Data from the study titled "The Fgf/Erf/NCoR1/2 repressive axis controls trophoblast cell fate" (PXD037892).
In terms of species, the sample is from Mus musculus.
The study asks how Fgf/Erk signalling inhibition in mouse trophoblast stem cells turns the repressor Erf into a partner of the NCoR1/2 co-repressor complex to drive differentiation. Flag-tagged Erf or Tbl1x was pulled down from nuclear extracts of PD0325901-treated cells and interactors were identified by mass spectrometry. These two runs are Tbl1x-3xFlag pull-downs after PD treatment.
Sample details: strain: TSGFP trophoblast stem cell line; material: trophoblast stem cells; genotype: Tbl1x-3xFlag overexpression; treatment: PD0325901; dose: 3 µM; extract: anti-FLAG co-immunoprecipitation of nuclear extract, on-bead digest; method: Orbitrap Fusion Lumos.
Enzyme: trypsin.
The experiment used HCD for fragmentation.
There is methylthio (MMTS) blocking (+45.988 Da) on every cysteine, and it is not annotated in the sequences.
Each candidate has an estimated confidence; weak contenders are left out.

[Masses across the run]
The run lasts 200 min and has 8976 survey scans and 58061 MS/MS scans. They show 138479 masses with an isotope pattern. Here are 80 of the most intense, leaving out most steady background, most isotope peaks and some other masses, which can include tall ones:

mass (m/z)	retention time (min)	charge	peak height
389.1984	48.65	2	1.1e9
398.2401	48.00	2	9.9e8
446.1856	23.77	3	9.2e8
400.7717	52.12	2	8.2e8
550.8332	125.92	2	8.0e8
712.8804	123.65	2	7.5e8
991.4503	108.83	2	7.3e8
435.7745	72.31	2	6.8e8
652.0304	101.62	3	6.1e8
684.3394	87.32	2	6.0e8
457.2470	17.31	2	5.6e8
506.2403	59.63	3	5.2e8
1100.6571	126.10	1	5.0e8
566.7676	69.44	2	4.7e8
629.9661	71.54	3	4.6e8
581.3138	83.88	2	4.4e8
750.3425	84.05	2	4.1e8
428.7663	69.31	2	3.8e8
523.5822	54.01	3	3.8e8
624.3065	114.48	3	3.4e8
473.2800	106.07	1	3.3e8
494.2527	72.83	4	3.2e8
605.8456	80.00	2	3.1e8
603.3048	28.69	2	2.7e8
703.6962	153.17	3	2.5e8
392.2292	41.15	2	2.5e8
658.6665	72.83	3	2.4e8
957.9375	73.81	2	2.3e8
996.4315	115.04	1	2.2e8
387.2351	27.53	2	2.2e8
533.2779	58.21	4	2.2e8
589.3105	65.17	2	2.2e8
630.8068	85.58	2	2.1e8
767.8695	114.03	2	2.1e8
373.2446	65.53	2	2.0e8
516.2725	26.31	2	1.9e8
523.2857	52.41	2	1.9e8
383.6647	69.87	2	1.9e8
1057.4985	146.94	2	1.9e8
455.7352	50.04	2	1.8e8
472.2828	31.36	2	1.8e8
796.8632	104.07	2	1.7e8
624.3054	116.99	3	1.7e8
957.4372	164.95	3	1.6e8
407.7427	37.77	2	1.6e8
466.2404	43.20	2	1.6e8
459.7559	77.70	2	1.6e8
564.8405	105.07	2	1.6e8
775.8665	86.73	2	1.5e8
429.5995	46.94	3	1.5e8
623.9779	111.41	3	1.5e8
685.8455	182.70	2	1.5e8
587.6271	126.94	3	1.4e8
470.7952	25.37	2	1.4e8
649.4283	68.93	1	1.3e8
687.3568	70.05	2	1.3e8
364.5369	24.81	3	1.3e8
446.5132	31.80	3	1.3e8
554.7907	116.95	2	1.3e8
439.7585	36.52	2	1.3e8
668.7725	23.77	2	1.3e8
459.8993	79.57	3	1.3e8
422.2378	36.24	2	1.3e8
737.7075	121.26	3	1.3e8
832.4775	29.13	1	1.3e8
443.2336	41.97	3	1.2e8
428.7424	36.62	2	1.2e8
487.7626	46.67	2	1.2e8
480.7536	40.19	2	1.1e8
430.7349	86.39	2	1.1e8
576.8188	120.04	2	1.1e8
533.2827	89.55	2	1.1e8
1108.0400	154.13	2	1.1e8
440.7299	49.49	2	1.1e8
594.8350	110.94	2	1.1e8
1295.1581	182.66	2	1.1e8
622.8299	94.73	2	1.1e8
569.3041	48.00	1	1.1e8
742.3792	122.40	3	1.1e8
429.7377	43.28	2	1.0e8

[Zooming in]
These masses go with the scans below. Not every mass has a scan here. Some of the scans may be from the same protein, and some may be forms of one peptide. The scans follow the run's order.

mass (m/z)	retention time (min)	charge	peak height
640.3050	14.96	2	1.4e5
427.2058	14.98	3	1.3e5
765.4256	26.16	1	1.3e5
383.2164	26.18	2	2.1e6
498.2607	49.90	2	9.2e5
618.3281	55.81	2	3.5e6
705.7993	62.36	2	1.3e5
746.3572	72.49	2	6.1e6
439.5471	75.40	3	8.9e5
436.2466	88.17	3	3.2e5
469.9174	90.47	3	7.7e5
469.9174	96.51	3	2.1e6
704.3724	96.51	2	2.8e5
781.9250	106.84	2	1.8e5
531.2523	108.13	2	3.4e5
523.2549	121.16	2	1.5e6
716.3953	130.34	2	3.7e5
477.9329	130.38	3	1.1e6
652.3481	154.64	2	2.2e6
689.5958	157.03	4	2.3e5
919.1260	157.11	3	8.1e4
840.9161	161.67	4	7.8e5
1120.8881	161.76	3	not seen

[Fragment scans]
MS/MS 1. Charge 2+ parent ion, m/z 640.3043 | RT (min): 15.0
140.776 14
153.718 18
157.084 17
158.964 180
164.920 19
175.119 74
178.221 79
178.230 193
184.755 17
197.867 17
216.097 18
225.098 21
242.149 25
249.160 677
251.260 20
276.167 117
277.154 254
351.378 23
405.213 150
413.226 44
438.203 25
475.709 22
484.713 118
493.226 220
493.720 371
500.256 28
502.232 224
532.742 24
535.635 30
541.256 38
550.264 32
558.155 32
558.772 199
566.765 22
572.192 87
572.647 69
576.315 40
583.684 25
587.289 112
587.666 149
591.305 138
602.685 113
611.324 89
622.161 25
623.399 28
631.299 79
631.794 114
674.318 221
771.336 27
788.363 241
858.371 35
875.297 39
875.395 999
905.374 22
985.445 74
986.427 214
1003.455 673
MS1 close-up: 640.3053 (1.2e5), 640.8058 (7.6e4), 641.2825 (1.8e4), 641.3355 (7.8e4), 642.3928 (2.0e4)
Putative peptide: YLQSNSSSHTR
Match probability: 99%
Could also be: none found
From: MORC family CW-type zinc finger protein 4 (Morc4, Q8BMD7)
What each peak is:
  875.40 y8
  249.16 a2
  1003.46 y9
  493.72 b9-H2O^2
  277.15 b2
  788.36 y7
  502.23 y9^2
  674.32 y6
  493.23 y9-H2O^2
  986.43 b9-H2O
  558.77 y10^2
  405.21 b3
  276.17 y2
  631.79 prec-NH3^2
  587.29 y5
  631.30 prec-H2O^2
  985.45 y9-H2O
  175.12 y1
  413.23 y3
  858.37 y8-NH3
  550.26 y10-NH3^2
  500.26 y4
  771.34 y7-NH3
  242.15 int(LQ)
  438.20 y8^2
  225.10 int(SH)
  216.10 int(QS)

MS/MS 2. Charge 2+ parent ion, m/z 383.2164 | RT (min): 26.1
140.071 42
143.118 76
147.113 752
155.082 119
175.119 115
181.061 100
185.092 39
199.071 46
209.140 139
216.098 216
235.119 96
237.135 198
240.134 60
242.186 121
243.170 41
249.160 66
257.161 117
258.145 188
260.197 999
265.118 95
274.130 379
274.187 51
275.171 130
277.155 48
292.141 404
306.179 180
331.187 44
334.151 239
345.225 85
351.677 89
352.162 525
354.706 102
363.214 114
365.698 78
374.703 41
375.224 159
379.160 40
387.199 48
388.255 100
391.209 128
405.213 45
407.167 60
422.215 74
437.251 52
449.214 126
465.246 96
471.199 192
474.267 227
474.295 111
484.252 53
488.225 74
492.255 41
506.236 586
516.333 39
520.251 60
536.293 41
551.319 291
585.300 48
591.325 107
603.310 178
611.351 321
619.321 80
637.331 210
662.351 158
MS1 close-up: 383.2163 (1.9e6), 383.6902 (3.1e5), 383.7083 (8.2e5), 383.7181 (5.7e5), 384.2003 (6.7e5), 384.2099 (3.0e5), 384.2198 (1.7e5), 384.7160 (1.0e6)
Putative peptide: GPHVDLK
Match probability: 99%
Could also be: none found
From: AHNAK nucleoprotein 2 (Ahnak2, A0A7N9VR94)
What each peak is:
  260.20 y2
  147.11 y1
  506.24 b5
  352.16 int(HVD)
  292.14 b3
  274.13 b3-H2O
  611.35 y5
  237.14 int(HV)
  306.18 y5^2
  375.22 y3
  209.14 int(HV-CO)
  391.21 b4
  449.21 int(PHVD)
  242.19 y2-H2O
  155.08 b2
  363.21 a4
  474.30 y4
  591.33 a6
  354.71 y6^2
  235.12 int(PH)
  465.25 int(HVDL)
  619.32 b6
  488.23 b5-H2O
  243.17 y2-NH3
  374.70 prec-NH3^2

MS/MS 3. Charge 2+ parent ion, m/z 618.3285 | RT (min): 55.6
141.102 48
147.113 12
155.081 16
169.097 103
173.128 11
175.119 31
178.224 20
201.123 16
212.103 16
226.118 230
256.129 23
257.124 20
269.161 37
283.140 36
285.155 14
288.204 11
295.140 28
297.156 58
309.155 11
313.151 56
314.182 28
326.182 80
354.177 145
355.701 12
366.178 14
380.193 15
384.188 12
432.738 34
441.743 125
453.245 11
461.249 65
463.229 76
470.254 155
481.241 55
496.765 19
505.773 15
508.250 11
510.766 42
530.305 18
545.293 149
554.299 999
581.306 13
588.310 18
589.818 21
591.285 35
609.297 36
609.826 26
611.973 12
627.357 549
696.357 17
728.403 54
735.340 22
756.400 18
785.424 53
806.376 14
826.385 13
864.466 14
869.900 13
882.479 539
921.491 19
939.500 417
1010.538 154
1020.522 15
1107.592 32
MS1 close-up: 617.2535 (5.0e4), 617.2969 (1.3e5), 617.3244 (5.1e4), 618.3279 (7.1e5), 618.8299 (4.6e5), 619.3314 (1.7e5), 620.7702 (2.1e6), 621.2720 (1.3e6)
Putative peptide: GAPAGPGTPGGGLAR
Match probability: 99%
Could also be: none found
From: MORC family CW-type zinc finger protein 4 (Morc4, Q8BMD7)
What each peak is:
  554.30 y13^2
  627.36 y7
  882.48 y10
  939.50 y11
  226.12 b3
  470.25 y11^2
  1010.54 y12
  545.29 y13-H2O^2
  354.18 b5
  441.74 y10^2
  169.10 int(AP)
  326.18 a5
  461.25 y11-H2O^2
  297.16 b4
  313.15 int(GPGT)
  481.24 int(PAGPGT)
  728.40 y8
  785.42 y9
  141.10 int(AP-CO)
  269.16 a4
  283.14 int(AGPG)
  609.30 b8
  591.29 b8-H2O
  432.74 y10-H2O^2
  1107.59 y13
  175.12 y1
  314.18 y7^2
  256.13 int(PGT)
  589.82 y14^2
  496.77 y12-H2O^2
  921.49 y11-H2O
  530.31 y6
  212.10 int(GPG)
  155.08 int(GP)
  380.19 int(PAGPG)
  505.77 y12^2
  864.47 y10-H2O
  285.16 int(GGGL)
  581.31 y14-NH3^2
  355.70 y8-H2O^2
  453.25 int(PGGGLA)
  508.25 b7

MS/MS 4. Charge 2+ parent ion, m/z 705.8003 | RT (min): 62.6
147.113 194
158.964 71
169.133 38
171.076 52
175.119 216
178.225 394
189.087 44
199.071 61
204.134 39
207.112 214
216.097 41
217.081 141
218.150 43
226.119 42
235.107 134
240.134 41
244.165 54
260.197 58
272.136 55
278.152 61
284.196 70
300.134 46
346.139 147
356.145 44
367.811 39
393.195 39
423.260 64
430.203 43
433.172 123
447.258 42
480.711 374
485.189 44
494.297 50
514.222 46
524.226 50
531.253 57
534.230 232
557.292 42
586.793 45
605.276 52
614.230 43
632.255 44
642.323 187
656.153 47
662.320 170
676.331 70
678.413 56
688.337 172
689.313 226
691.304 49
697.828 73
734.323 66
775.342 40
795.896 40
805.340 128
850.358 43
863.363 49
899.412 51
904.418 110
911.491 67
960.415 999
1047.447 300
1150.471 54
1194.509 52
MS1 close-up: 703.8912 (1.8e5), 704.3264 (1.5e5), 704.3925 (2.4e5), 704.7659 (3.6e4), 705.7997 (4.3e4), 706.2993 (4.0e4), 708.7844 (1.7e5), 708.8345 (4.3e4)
Putative peptide: ESFSPEEEEEAK
Match probability: 99%
Could also be: none found
From: AHNAK nucleoprotein 2 (Ahnak2, A0A7N9VR94)
What each peak is:
  960.42 y8
  480.71 y8^2
  1047.45 y9
  147.11 y1
  346.14 b3-H2O
  217.08 b2
  433.17 b4-H2O
  734.32 y6
  199.07 b2-H2O
  605.28 y5
  1194.51 y10
  524.23 y9^2
  863.36 y7
  356.15 int(PEE)
  189.09 a2
  485.19 int(PEEE)
  218.15 y2
  614.23 int(PEEEE)

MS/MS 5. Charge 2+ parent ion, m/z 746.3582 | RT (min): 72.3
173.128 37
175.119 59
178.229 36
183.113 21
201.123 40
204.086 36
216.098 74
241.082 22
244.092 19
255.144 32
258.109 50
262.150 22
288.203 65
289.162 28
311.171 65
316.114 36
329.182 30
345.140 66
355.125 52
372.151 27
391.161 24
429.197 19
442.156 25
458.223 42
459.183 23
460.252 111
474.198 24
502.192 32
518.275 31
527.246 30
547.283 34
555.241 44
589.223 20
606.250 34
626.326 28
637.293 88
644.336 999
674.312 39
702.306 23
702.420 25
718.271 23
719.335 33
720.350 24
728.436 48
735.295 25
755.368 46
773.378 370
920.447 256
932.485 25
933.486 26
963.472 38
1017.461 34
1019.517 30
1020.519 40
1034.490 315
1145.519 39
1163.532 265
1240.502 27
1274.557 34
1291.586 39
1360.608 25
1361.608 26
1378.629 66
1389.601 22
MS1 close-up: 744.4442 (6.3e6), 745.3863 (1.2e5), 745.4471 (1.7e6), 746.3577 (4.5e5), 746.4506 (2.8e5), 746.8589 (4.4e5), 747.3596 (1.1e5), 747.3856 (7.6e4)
Putative peptide: ISQENFEPSPTSR
Match probability: 99%
Could also be: none found
From: a variant or close relative of MORC family CW-type zinc finger protein 4 (Morc4, Q8BMD7)
What each peak is:
  644.34 y6
  773.38 y7
  1034.49 y9
  1163.53 y10
  920.45 y8
  460.25 y4
  637.29 y11-H2O^2
  216.10 int(SQ)
  345.14 int(SQE)
  1378.63 y12
  311.17 b3-H2O
  175.12 y1
  258.11 int(QE)
  755.37 y7-H2O
  555.24 b5-NH3
  458.22 b4
  201.12 b2
  1145.52 y10-H2O
  1291.59 y11
  173.13 a2
  1274.56 y11-NH3
  1017.46 y9-NH3
  547.28 y5
  719.34 b6
  329.18 b3
  626.33 y6-H2O
  372.15 int(QEN)
  1361.61 y12-NH3
  1360.61 y12-H2O
  391.16 int(ENF)
  459.18 int(SQEN)
  702.31 b6-NH3
  262.15 y2
  183.11 b2-H2O
  244.09 int(EN)

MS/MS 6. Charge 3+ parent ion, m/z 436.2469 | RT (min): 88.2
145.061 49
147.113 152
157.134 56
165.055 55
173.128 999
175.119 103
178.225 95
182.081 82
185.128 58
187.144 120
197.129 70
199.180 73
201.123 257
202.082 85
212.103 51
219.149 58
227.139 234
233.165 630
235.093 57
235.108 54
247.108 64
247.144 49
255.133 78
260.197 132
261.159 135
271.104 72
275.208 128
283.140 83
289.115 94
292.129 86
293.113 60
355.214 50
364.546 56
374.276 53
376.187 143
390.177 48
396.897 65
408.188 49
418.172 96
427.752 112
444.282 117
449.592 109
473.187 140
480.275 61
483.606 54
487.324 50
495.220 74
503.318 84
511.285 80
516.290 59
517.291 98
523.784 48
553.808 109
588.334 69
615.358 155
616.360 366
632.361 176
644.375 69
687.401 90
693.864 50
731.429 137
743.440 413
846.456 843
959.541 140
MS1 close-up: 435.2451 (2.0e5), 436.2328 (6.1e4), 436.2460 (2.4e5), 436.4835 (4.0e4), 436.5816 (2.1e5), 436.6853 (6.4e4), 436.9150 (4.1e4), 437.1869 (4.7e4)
Putative peptide: TVFIDVEEVKK
Match probability: 99%
Could also be: none found
From: MORC family CW-type zinc finger protein 4 (Morc4, Q8BMD7)
What each peak is:
  173.13 a2
  846.46 y7
  201.12 b2
  632.36 y5
  147.11 y1
  376.19 int(FID)
  473.19 int(DVEE)
  959.54 y8
  731.43 y6
  275.21 y2
  553.81 y9^2
  503.32 y4
  480.28 y8^2
  374.28 y3

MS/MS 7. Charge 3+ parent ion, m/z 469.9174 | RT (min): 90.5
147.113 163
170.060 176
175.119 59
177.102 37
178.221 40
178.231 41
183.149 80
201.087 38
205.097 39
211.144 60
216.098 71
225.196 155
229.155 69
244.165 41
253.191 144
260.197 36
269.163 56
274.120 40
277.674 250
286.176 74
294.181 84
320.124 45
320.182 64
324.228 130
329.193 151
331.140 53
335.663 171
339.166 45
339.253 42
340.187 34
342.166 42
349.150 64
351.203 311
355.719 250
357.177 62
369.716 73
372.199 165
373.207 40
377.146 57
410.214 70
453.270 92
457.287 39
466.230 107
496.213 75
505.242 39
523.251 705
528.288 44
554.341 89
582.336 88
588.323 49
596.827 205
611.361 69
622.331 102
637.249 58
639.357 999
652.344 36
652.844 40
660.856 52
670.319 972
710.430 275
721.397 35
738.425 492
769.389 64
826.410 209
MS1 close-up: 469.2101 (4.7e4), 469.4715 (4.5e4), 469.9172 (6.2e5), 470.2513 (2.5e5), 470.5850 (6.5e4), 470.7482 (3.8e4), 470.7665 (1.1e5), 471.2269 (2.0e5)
Putative peptide: SQRPIGVFGN[+0.9840]GFK
Match probability: 99%
Could also be: none found
From: MORC family CW-type zinc finger protein 4 (Morc4, Q8BMD7)
What each peak is:
  639.36 b6
  670.32 y6
  523.25 y5
  738.43 b7
  351.20 y3
  710.43 a7
  826.41 y8
  596.83 y11^2
  335.66 y6^2
  372.20 b3
  147.11 y1
  466.23 y4
  622.33 b6-NH3
  554.34 a5
  582.34 b5
  294.18 y2
  183.15 int(PI-CO)
  369.72 b7^2
  216.10 b2
  611.36 a6
  320.18 b6^2
  769.39 y7
  211.14 int(PI)
  377.15 int(FGN[+0.9840]G)
  660.86 y12^2
  320.12 int(FGN[+0.9840])
  652.84 y12-NH3^2+i
  205.10 int(FG)
  177.10 int(FG-CO)
  652.34 y12-NH3^2
  721.40 b7-NH3

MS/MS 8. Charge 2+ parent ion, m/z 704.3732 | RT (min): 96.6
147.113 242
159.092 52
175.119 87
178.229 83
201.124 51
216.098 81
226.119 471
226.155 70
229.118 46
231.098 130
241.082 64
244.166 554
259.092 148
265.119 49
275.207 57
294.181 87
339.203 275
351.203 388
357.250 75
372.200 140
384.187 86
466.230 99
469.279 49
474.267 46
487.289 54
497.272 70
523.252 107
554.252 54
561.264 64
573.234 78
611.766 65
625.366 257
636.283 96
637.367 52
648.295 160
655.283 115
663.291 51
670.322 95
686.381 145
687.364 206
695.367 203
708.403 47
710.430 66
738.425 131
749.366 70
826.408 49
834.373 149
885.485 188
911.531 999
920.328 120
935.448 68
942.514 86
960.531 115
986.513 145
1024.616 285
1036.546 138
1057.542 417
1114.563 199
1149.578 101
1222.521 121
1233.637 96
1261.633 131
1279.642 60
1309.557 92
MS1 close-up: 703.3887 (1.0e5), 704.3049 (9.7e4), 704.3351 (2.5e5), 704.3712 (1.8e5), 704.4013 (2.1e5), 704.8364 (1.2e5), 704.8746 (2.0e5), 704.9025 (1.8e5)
Same neutral mass as scan 7, in a different charge state, but 6 min later. The peaks in common include that scan's b7, y1, y2, y3, y4, y5, y6 and y8.
Putative peptide: SQRPIGVFGN[+0.9840]GFK
Match probability: 99%
Could also be: none found
From: MORC family CW-type zinc finger protein 4 (Morc4, Q8BMD7)
What each peak is:
  1057.54 b10
  351.20 y3
  147.11 y1
  695.37 prec-H2O^2
  1114.56 b11
  372.20 b3
  1036.55 y10
  1261.63 b12
  738.43 b7
  523.25 y5
  466.23 y4
  1233.64 a12
  670.32 y6
  294.18 y2
  942.51 b9
  216.10 b2
  710.43 a7
  826.41 y8

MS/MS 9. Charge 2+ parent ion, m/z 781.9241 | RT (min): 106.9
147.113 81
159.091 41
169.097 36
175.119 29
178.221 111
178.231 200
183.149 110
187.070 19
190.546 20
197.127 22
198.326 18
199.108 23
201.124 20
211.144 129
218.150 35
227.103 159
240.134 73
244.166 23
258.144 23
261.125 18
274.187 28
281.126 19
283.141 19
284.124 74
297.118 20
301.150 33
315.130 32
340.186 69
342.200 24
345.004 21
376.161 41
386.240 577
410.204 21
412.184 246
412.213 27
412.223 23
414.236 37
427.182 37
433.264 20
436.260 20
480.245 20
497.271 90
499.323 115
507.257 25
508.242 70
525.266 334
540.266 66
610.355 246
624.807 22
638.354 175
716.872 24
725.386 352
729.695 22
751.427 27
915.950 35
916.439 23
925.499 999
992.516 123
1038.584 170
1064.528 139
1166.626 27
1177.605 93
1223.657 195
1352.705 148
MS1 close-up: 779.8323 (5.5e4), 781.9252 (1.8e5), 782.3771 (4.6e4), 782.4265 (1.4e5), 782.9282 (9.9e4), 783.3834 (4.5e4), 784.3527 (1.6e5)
Putative peptide: LPEGQLPEAELPAAK
Match probability: 99%
Could also be: none found
From: AHNAK nucleoprotein 2 (Ahnak2, A0A7N9VR94)
What each peak is:
  925.50 y9
  386.24 y4
  725.39 y14^2
  525.27 b5
  412.18 int(PEGQ)
  610.36 y6-H2O
  1223.66 y12
  638.35 b6
  1038.58 y10
  227.10 int(PE)
  1352.71 y13
  1064.53 b10
  211.14 b2
  499.32 y5
  183.15 a2
  1177.61 b11
  497.27 a5
  147.11 y1
  284.12 int(PEG)
  240.13 int(PAA)
  508.24 b5-NH3
  340.19 b3
  540.27 int(PEAEL)
  427.18 int(PEAE)
  169.10 int(PA)
  218.15 y2
  315.13 int(EGQ)
  507.26 b5-H2O
  716.87 y14-NH3^2
  199.11 int(PE-CO)
  297.12 int(EGQ-H2O)
  201.12 y2-NH3
  187.07 int(EG)

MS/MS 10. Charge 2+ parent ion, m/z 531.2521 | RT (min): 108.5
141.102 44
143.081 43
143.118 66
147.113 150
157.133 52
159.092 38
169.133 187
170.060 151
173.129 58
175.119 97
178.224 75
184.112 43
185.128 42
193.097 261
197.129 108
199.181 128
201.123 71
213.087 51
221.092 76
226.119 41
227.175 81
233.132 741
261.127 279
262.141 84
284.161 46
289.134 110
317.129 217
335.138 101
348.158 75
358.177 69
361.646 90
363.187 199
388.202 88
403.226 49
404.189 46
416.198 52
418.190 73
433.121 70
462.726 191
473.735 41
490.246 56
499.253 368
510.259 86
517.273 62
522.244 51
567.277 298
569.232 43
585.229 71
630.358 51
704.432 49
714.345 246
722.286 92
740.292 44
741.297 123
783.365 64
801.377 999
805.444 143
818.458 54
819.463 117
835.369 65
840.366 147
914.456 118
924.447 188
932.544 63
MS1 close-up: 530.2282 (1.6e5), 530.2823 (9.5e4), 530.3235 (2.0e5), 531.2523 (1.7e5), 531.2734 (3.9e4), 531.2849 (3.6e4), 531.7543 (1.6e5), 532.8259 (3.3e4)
Putative peptide: M[+15.9949]LSFGFTDK
Match probability: 99%
Could also be: none found
From: MORC family CW-type zinc finger protein 4 (Morc4, Q8BMD7)
What each peak is:
  801.38 y7
  233.13 a2
  499.25 prec-CH4SO^2
  567.28 y5
  261.13 b2
  714.35 y6
  363.19 y3
  147.11 y1
  914.46 y8
  197.13 b2-CH4SO
  510.26 y4
  262.14 y2
  348.16 b3
  201.12 int(LS)
  783.37 y7-H2O
  173.13 int(LS-CO)
  522.24 prec-H2O^2
  284.16 b3-CH4SO

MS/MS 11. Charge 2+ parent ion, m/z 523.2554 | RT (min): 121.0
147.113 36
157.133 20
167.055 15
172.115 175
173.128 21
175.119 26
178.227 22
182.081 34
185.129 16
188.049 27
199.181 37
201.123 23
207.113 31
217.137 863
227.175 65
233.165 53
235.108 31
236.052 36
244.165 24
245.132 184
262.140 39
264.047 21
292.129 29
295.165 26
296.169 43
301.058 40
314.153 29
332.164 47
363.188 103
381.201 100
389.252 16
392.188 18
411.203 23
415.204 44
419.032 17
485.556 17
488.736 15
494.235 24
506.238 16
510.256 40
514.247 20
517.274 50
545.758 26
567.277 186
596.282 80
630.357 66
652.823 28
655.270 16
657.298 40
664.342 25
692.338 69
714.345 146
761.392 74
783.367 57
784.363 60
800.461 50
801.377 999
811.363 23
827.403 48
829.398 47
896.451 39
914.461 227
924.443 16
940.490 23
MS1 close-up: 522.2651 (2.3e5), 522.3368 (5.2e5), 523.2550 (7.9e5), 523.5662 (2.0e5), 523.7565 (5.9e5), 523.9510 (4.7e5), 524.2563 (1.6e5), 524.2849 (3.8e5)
Relative to scan 10, this peptide measures about 15.99 Da lighter. Recurring here: that scan's y1, y2, y3, y4, y5, y6, y7 and y8. Shifted by that mass: that scan's b2 to 245.13, b3 to 332.16.
Putative peptide: MLSFGFTDK
Match probability: 99%
Could also be: none found
From: MORC family CW-type zinc finger protein 4 (Morc4, Q8BMD7)
What each peak is:
  801.38 y7
  217.14 a2
  914.46 y8
  567.28 y5
  245.13 b2
  714.35 y6
  363.19 y3
  784.36 b7
  783.37 y7-H2O
  332.16 b3
  510.26 y4
  262.14 y2
  896.45 y8-H2O
  147.11 y1
  207.11 int(SF-CO)
  235.11 int(SF)
  292.13 int(SFG)
  314.15 b3-H2O
  201.12 int(LS)
  173.13 int(LS-CO)
  514.25 prec-H2O^2
  392.19 y7-H2O^2
Another precursor seems to contribute: HQVEYLGLLENVR, charge 3, m/z 523.95; its peaks: y1 175.12, b4 494.24, y4 517.27, y5 630.36, b5 657.30, y7 800.46, b7 827.40, b8 940.49

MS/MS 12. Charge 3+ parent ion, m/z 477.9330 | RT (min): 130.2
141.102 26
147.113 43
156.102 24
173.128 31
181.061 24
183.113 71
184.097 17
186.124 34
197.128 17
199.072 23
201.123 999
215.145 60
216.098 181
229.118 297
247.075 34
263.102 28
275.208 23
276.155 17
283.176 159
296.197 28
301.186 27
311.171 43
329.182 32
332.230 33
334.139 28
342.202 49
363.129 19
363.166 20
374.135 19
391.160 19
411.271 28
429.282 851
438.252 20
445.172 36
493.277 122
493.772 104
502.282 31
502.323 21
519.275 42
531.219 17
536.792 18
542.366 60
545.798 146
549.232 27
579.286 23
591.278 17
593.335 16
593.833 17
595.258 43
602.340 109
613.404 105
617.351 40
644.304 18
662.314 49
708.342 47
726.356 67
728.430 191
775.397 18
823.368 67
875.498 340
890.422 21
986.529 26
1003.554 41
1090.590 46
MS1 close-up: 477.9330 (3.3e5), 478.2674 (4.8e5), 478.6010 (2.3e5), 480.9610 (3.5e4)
Putative peptide: DLLSQFDAIPGKK
Match probability: 99%
Could also be: none found
From: MORC family CW-type zinc finger protein 4 (Morc4, Q8BMD7)
What each peak is:
  201.12 a2
  429.28 y4
  875.50 y8
  229.12 b2
  728.43 y7
  216.10 int(SQ)
  283.18 int(PGK)
  545.80 y10^2
  493.28 y9-H2O^2
  602.34 y11^2
  613.40 y6
  493.77 y9-NH3^2
  542.37 y5
  215.15 y4^2
  342.20 b3
  1090.59 y10
  311.17 int(LSQ-H2O)
  147.11 y1
  1003.55 y9
  186.12 int(GK)
  332.23 y3
  329.18 int(LSQ)
  502.28 y9^2
  334.14 int(FDA)
  411.27 y4-H2O
  263.10 int(FD)
  986.53 y9-NH3
  275.21 y2
  890.42 b8
  363.17 int(SQF)
  438.25 y8^2
  391.16 int(QFD)
  536.79 y10-H2O^2
  593.83 y11-H2O^2+i
  593.34 y11-H2O^2

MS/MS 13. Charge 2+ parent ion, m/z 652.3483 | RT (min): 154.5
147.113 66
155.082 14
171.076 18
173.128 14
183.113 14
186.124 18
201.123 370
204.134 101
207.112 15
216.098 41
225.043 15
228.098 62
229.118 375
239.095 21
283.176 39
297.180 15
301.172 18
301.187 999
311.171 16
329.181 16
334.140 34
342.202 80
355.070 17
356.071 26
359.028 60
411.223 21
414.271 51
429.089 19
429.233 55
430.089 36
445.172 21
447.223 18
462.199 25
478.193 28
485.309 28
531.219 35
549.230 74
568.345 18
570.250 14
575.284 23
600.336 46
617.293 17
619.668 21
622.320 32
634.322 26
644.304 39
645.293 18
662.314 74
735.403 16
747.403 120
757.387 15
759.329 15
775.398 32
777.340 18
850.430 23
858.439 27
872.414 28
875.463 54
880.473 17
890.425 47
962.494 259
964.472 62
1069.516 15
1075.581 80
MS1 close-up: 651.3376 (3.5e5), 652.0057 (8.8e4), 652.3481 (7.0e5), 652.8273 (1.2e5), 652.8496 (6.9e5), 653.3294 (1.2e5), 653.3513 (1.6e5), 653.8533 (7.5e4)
Compared with scan 12, the neutral mass is about 128.10 Da lighter. Recurring here: that scan's b2, b3, b8 and y1. Moved by the same mass: scan 12's y3 to 204.13 (y2 here), y4 to 301.19 (y3 here), y5 to 414.27 (y4 here), y6 to 485.31 (y5 here), y7 to 600.34 (y6 here).
Putative peptide: DLLSQFDAIPGK
Match probability: 99%
Could also be: none found
From: MORC family CW-type zinc finger protein 4 (Morc4, Q8BMD7)
What each peak is:
  301.19 y3
  229.12 b2
  201.12 a2
  962.49 y9
  747.40 y7
  204.13 y2
  342.20 b3
  1075.58 y10
  147.11 y1
  429.23 b4
  875.46 y8
  414.27 y4
  890.43 b8
  600.34 y6
  216.10 int(SQ)
  283.18 y3-H2O
  334.14 int(FDA)
  485.31 y5
  872.41 b8-H2O
  478.19 int(SQFD)
  858.44 y8-NH3
  462.20 int(QFDA)
  411.22 b4-H2O
  186.12 y2-H2O
  447.22 int(FDAI)
  329.18 int(LSQ)
  311.17 int(LSQ-H2O)
  155.08 int(PG)

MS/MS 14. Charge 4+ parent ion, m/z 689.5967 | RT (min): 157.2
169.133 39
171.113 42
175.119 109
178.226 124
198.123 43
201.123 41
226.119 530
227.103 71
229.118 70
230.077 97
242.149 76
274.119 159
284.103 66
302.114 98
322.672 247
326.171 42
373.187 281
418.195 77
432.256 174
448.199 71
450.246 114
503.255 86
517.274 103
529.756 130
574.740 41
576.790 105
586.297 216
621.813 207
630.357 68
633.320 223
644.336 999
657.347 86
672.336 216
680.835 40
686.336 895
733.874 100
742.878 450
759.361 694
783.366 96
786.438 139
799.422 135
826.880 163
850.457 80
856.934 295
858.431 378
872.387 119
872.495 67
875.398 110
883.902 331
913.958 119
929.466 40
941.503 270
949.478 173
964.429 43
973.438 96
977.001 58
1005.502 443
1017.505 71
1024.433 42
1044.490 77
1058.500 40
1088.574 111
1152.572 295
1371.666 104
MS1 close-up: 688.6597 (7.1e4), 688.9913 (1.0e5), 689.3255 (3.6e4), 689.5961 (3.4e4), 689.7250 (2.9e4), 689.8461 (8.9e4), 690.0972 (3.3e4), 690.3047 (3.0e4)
Putative peptide: SSSHTRPFSAIAELLDNAVDPDVSAR
Match probability: 99%
Could also be: none found
From: MORC family CW-type zinc finger protein 4 (Morc4, Q8BMD7)
What each peak is:
  644.34 y6
  686.34 b13^2
  759.36 y7
  742.88 b14^2
  858.43 y8
  856.93 b16^2
  322.67 y6^2
  633.32 b18^3
  586.30 b11^2
  621.81 b12^2
  432.26 y4
  949.48 b18^2
  799.42 b15^2
  529.76 b10^2
  913.96 b17^2
  175.12 y1
  1371.67 b13
  733.87 b14-H2O^2
  230.08 int(DN)
  229.12 int(LD)
  171.11 int(AV)
  201.12 int(LD-CO)
  1058.50 b10
  929.47 y9

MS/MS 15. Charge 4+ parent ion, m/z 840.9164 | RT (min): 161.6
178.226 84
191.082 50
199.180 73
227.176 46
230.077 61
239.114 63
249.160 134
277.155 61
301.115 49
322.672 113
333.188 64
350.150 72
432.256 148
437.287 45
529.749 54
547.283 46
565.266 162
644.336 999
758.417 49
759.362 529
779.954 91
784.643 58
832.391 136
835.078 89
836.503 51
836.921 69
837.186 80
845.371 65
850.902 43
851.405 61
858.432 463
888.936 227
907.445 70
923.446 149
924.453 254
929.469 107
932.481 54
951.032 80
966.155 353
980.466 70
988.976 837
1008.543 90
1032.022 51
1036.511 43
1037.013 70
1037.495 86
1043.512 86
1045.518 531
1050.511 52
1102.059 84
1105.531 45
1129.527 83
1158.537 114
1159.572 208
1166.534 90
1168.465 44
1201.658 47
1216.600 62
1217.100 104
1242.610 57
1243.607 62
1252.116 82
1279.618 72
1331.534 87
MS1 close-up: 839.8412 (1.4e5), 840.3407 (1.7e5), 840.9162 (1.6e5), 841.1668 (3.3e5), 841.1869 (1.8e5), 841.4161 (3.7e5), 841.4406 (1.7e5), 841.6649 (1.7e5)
Relative to scan 14, this peptide measures about 605.28 Da heavier. Shared peaks include that scan's y4, y6, y6^2, y7, y8 and y9. Shifted by that mass, divided by the ion's charge: scan 14's b10^2 to 832.39 (b15^2 here), b11^2 to 888.94 (b16^2 here), b12^2 to 924.45 (b17^2 here), b13^2 to 988.98 (b18^2 here), b14^2 to 1045.52 (b19^2 here).
Putative peptide: YLQSNSSSHTRPFSAIAELLDNAVDPDVSAR
Match probability: 99%
Could also be: none found
From: MORC family CW-type zinc finger protein 4 (Morc4, Q8BMD7)
What each peak is:
  644.34 y6
  988.98 b18^2
  1045.52 b19^2
  759.36 y7
  858.43 y8
  924.45 b17^2
  888.94 b16^2
  1159.57 b21^2
  432.26 y4
  832.39 b15^2
  249.16 a2
  1158.54 y11
  322.67 y6^2
  929.47 y9
  1217.10 b22^2+i
  835.08 b23^3
  1043.51 y10
  1102.06 b20^2
  1252.12 b23^2
  199.18 int(LL-CO)
  980.47 b18-NH3^2
  1037.01 b19-NH3^2
  333.19 y3
  239.11 int(HT)
  1216.60 b22^2
  1243.61 b23-NH3^2
  277.16 b2
  230.08 int(DN)
  301.12 int(DNA)
  547.28 y5
  227.18 int(LL)
  1036.51 b19-H2O^2
Another precursor seems to contribute: NHM[+15.9949]WIFVNALIENPTFDSQTK, charge 3, m/z 841.08; its peaks: b6 845.37, y8 923.45, y9 1037.50, b9 1129.53, y10 1166.53, b10 1242.61, y11 1279.62

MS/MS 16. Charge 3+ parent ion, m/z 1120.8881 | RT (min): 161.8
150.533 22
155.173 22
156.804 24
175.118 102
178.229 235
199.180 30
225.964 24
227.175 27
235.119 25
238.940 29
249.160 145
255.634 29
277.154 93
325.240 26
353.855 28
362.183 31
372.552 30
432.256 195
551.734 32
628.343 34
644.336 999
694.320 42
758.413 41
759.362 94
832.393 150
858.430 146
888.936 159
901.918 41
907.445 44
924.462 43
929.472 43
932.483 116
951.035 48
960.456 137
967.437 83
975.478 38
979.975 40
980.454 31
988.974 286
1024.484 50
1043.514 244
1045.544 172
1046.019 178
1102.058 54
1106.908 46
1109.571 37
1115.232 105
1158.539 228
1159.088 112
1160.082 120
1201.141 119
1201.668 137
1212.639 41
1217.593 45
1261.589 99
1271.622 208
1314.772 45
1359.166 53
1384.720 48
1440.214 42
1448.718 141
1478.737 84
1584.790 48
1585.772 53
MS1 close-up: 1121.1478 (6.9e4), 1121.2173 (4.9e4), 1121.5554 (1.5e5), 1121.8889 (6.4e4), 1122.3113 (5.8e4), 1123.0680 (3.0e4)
Same neutral mass as scan 15, at another charge and at about the same time. Shared peaks include scan 15's b20^2, y4, y6, y7, y8, y9, y10 and y11.
Putative peptide: YLQSNSSSHTRPFSAIAELLDNAVDPDVSAR
Match probability: 99%
Could also be: none found
From: MORC family CW-type zinc finger protein 4 (Morc4, Q8BMD7)
What each peak is:
  644.34 y6
  988.97 b18^2
  1043.51 y10
  1158.54 y11
  1271.62 y12
  432.26 y4
  888.94 b16^2
  832.39 b15^2
  858.43 y8
  249.16 a2
  175.12 y1
  1261.59 b11
  759.36 y7
  277.15 b2
  1478.74 y28^2
  1102.06 b20^2
  1359.17 b25^2
  1384.72 y13
  1584.79 y15
  929.47 y9
  924.46 b17^2
  979.98 b18-H2O^2
  980.45 b18-NH3^2
  199.18 int(LL-CO)
  227.18 int(LL)

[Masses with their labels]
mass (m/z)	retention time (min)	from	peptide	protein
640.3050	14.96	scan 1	YLQSNSSSHTR	Morc4
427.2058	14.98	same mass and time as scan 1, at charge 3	YLQSNSSSHTR	Morc4
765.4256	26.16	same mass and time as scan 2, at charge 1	GPHVDLK	Ahnak2
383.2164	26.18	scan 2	GPHVDLK	Ahnak2
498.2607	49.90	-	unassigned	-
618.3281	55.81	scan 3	GAPAGPGTPGGGLAR	Morc4
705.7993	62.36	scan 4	ESFSPEEEEEAK	Ahnak2
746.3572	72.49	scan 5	ISQENFEPSPTSR	a variant or close relative of Morc4
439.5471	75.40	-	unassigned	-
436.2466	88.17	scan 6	TVFIDVEEVKK	Morc4
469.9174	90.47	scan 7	SQRPIGVFGN[+0.9840]GFK	Morc4
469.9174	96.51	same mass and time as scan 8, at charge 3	SQRPIGVFGN[+0.9840]GFK	Morc4
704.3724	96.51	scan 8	SQRPIGVFGN[+0.9840]GFK	Morc4
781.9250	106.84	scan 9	LPEGQLPEAELPAAK	Ahnak2
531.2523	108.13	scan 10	M[+15.9949]LSFGFTDK	Morc4
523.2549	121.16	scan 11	MLSFGFTDK	Morc4
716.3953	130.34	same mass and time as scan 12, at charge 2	DLLSQFDAIPGKK	Morc4
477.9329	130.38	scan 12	DLLSQFDAIPGKK	Morc4
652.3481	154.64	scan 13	DLLSQFDAIPGK	Morc4
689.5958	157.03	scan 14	SSSHTRPFSAIAELLDNAVDPDVSAR	Morc4
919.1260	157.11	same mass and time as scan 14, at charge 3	SSSHTRPFSAIAELLDNAVDPDVSAR	Morc4
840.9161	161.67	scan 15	YLQSNSSSHTRPFSAIAELLDNAVDPDVSAR	Morc4
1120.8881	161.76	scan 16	YLQSNSSSHTRPFSAIAELLDNAVDPDVSAR	Morc4

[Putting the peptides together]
- Scans 1, 3, 5, 6, 7, 8, 10, 11, 12, 13, 14, 15 and 16: 10 peptides of MORC family CW-type zinc finger protein 4 (Morc4, Q8BMD7) or of its close relatives.
- Scans 2, 4 and 9: 3 peptides of AHNAK nucleoprotein 2 (Ahnak2, A0A7N9VR94). These scans cover residues 607-613, 1600-1614 and 3448-3459 of its 3501 residues.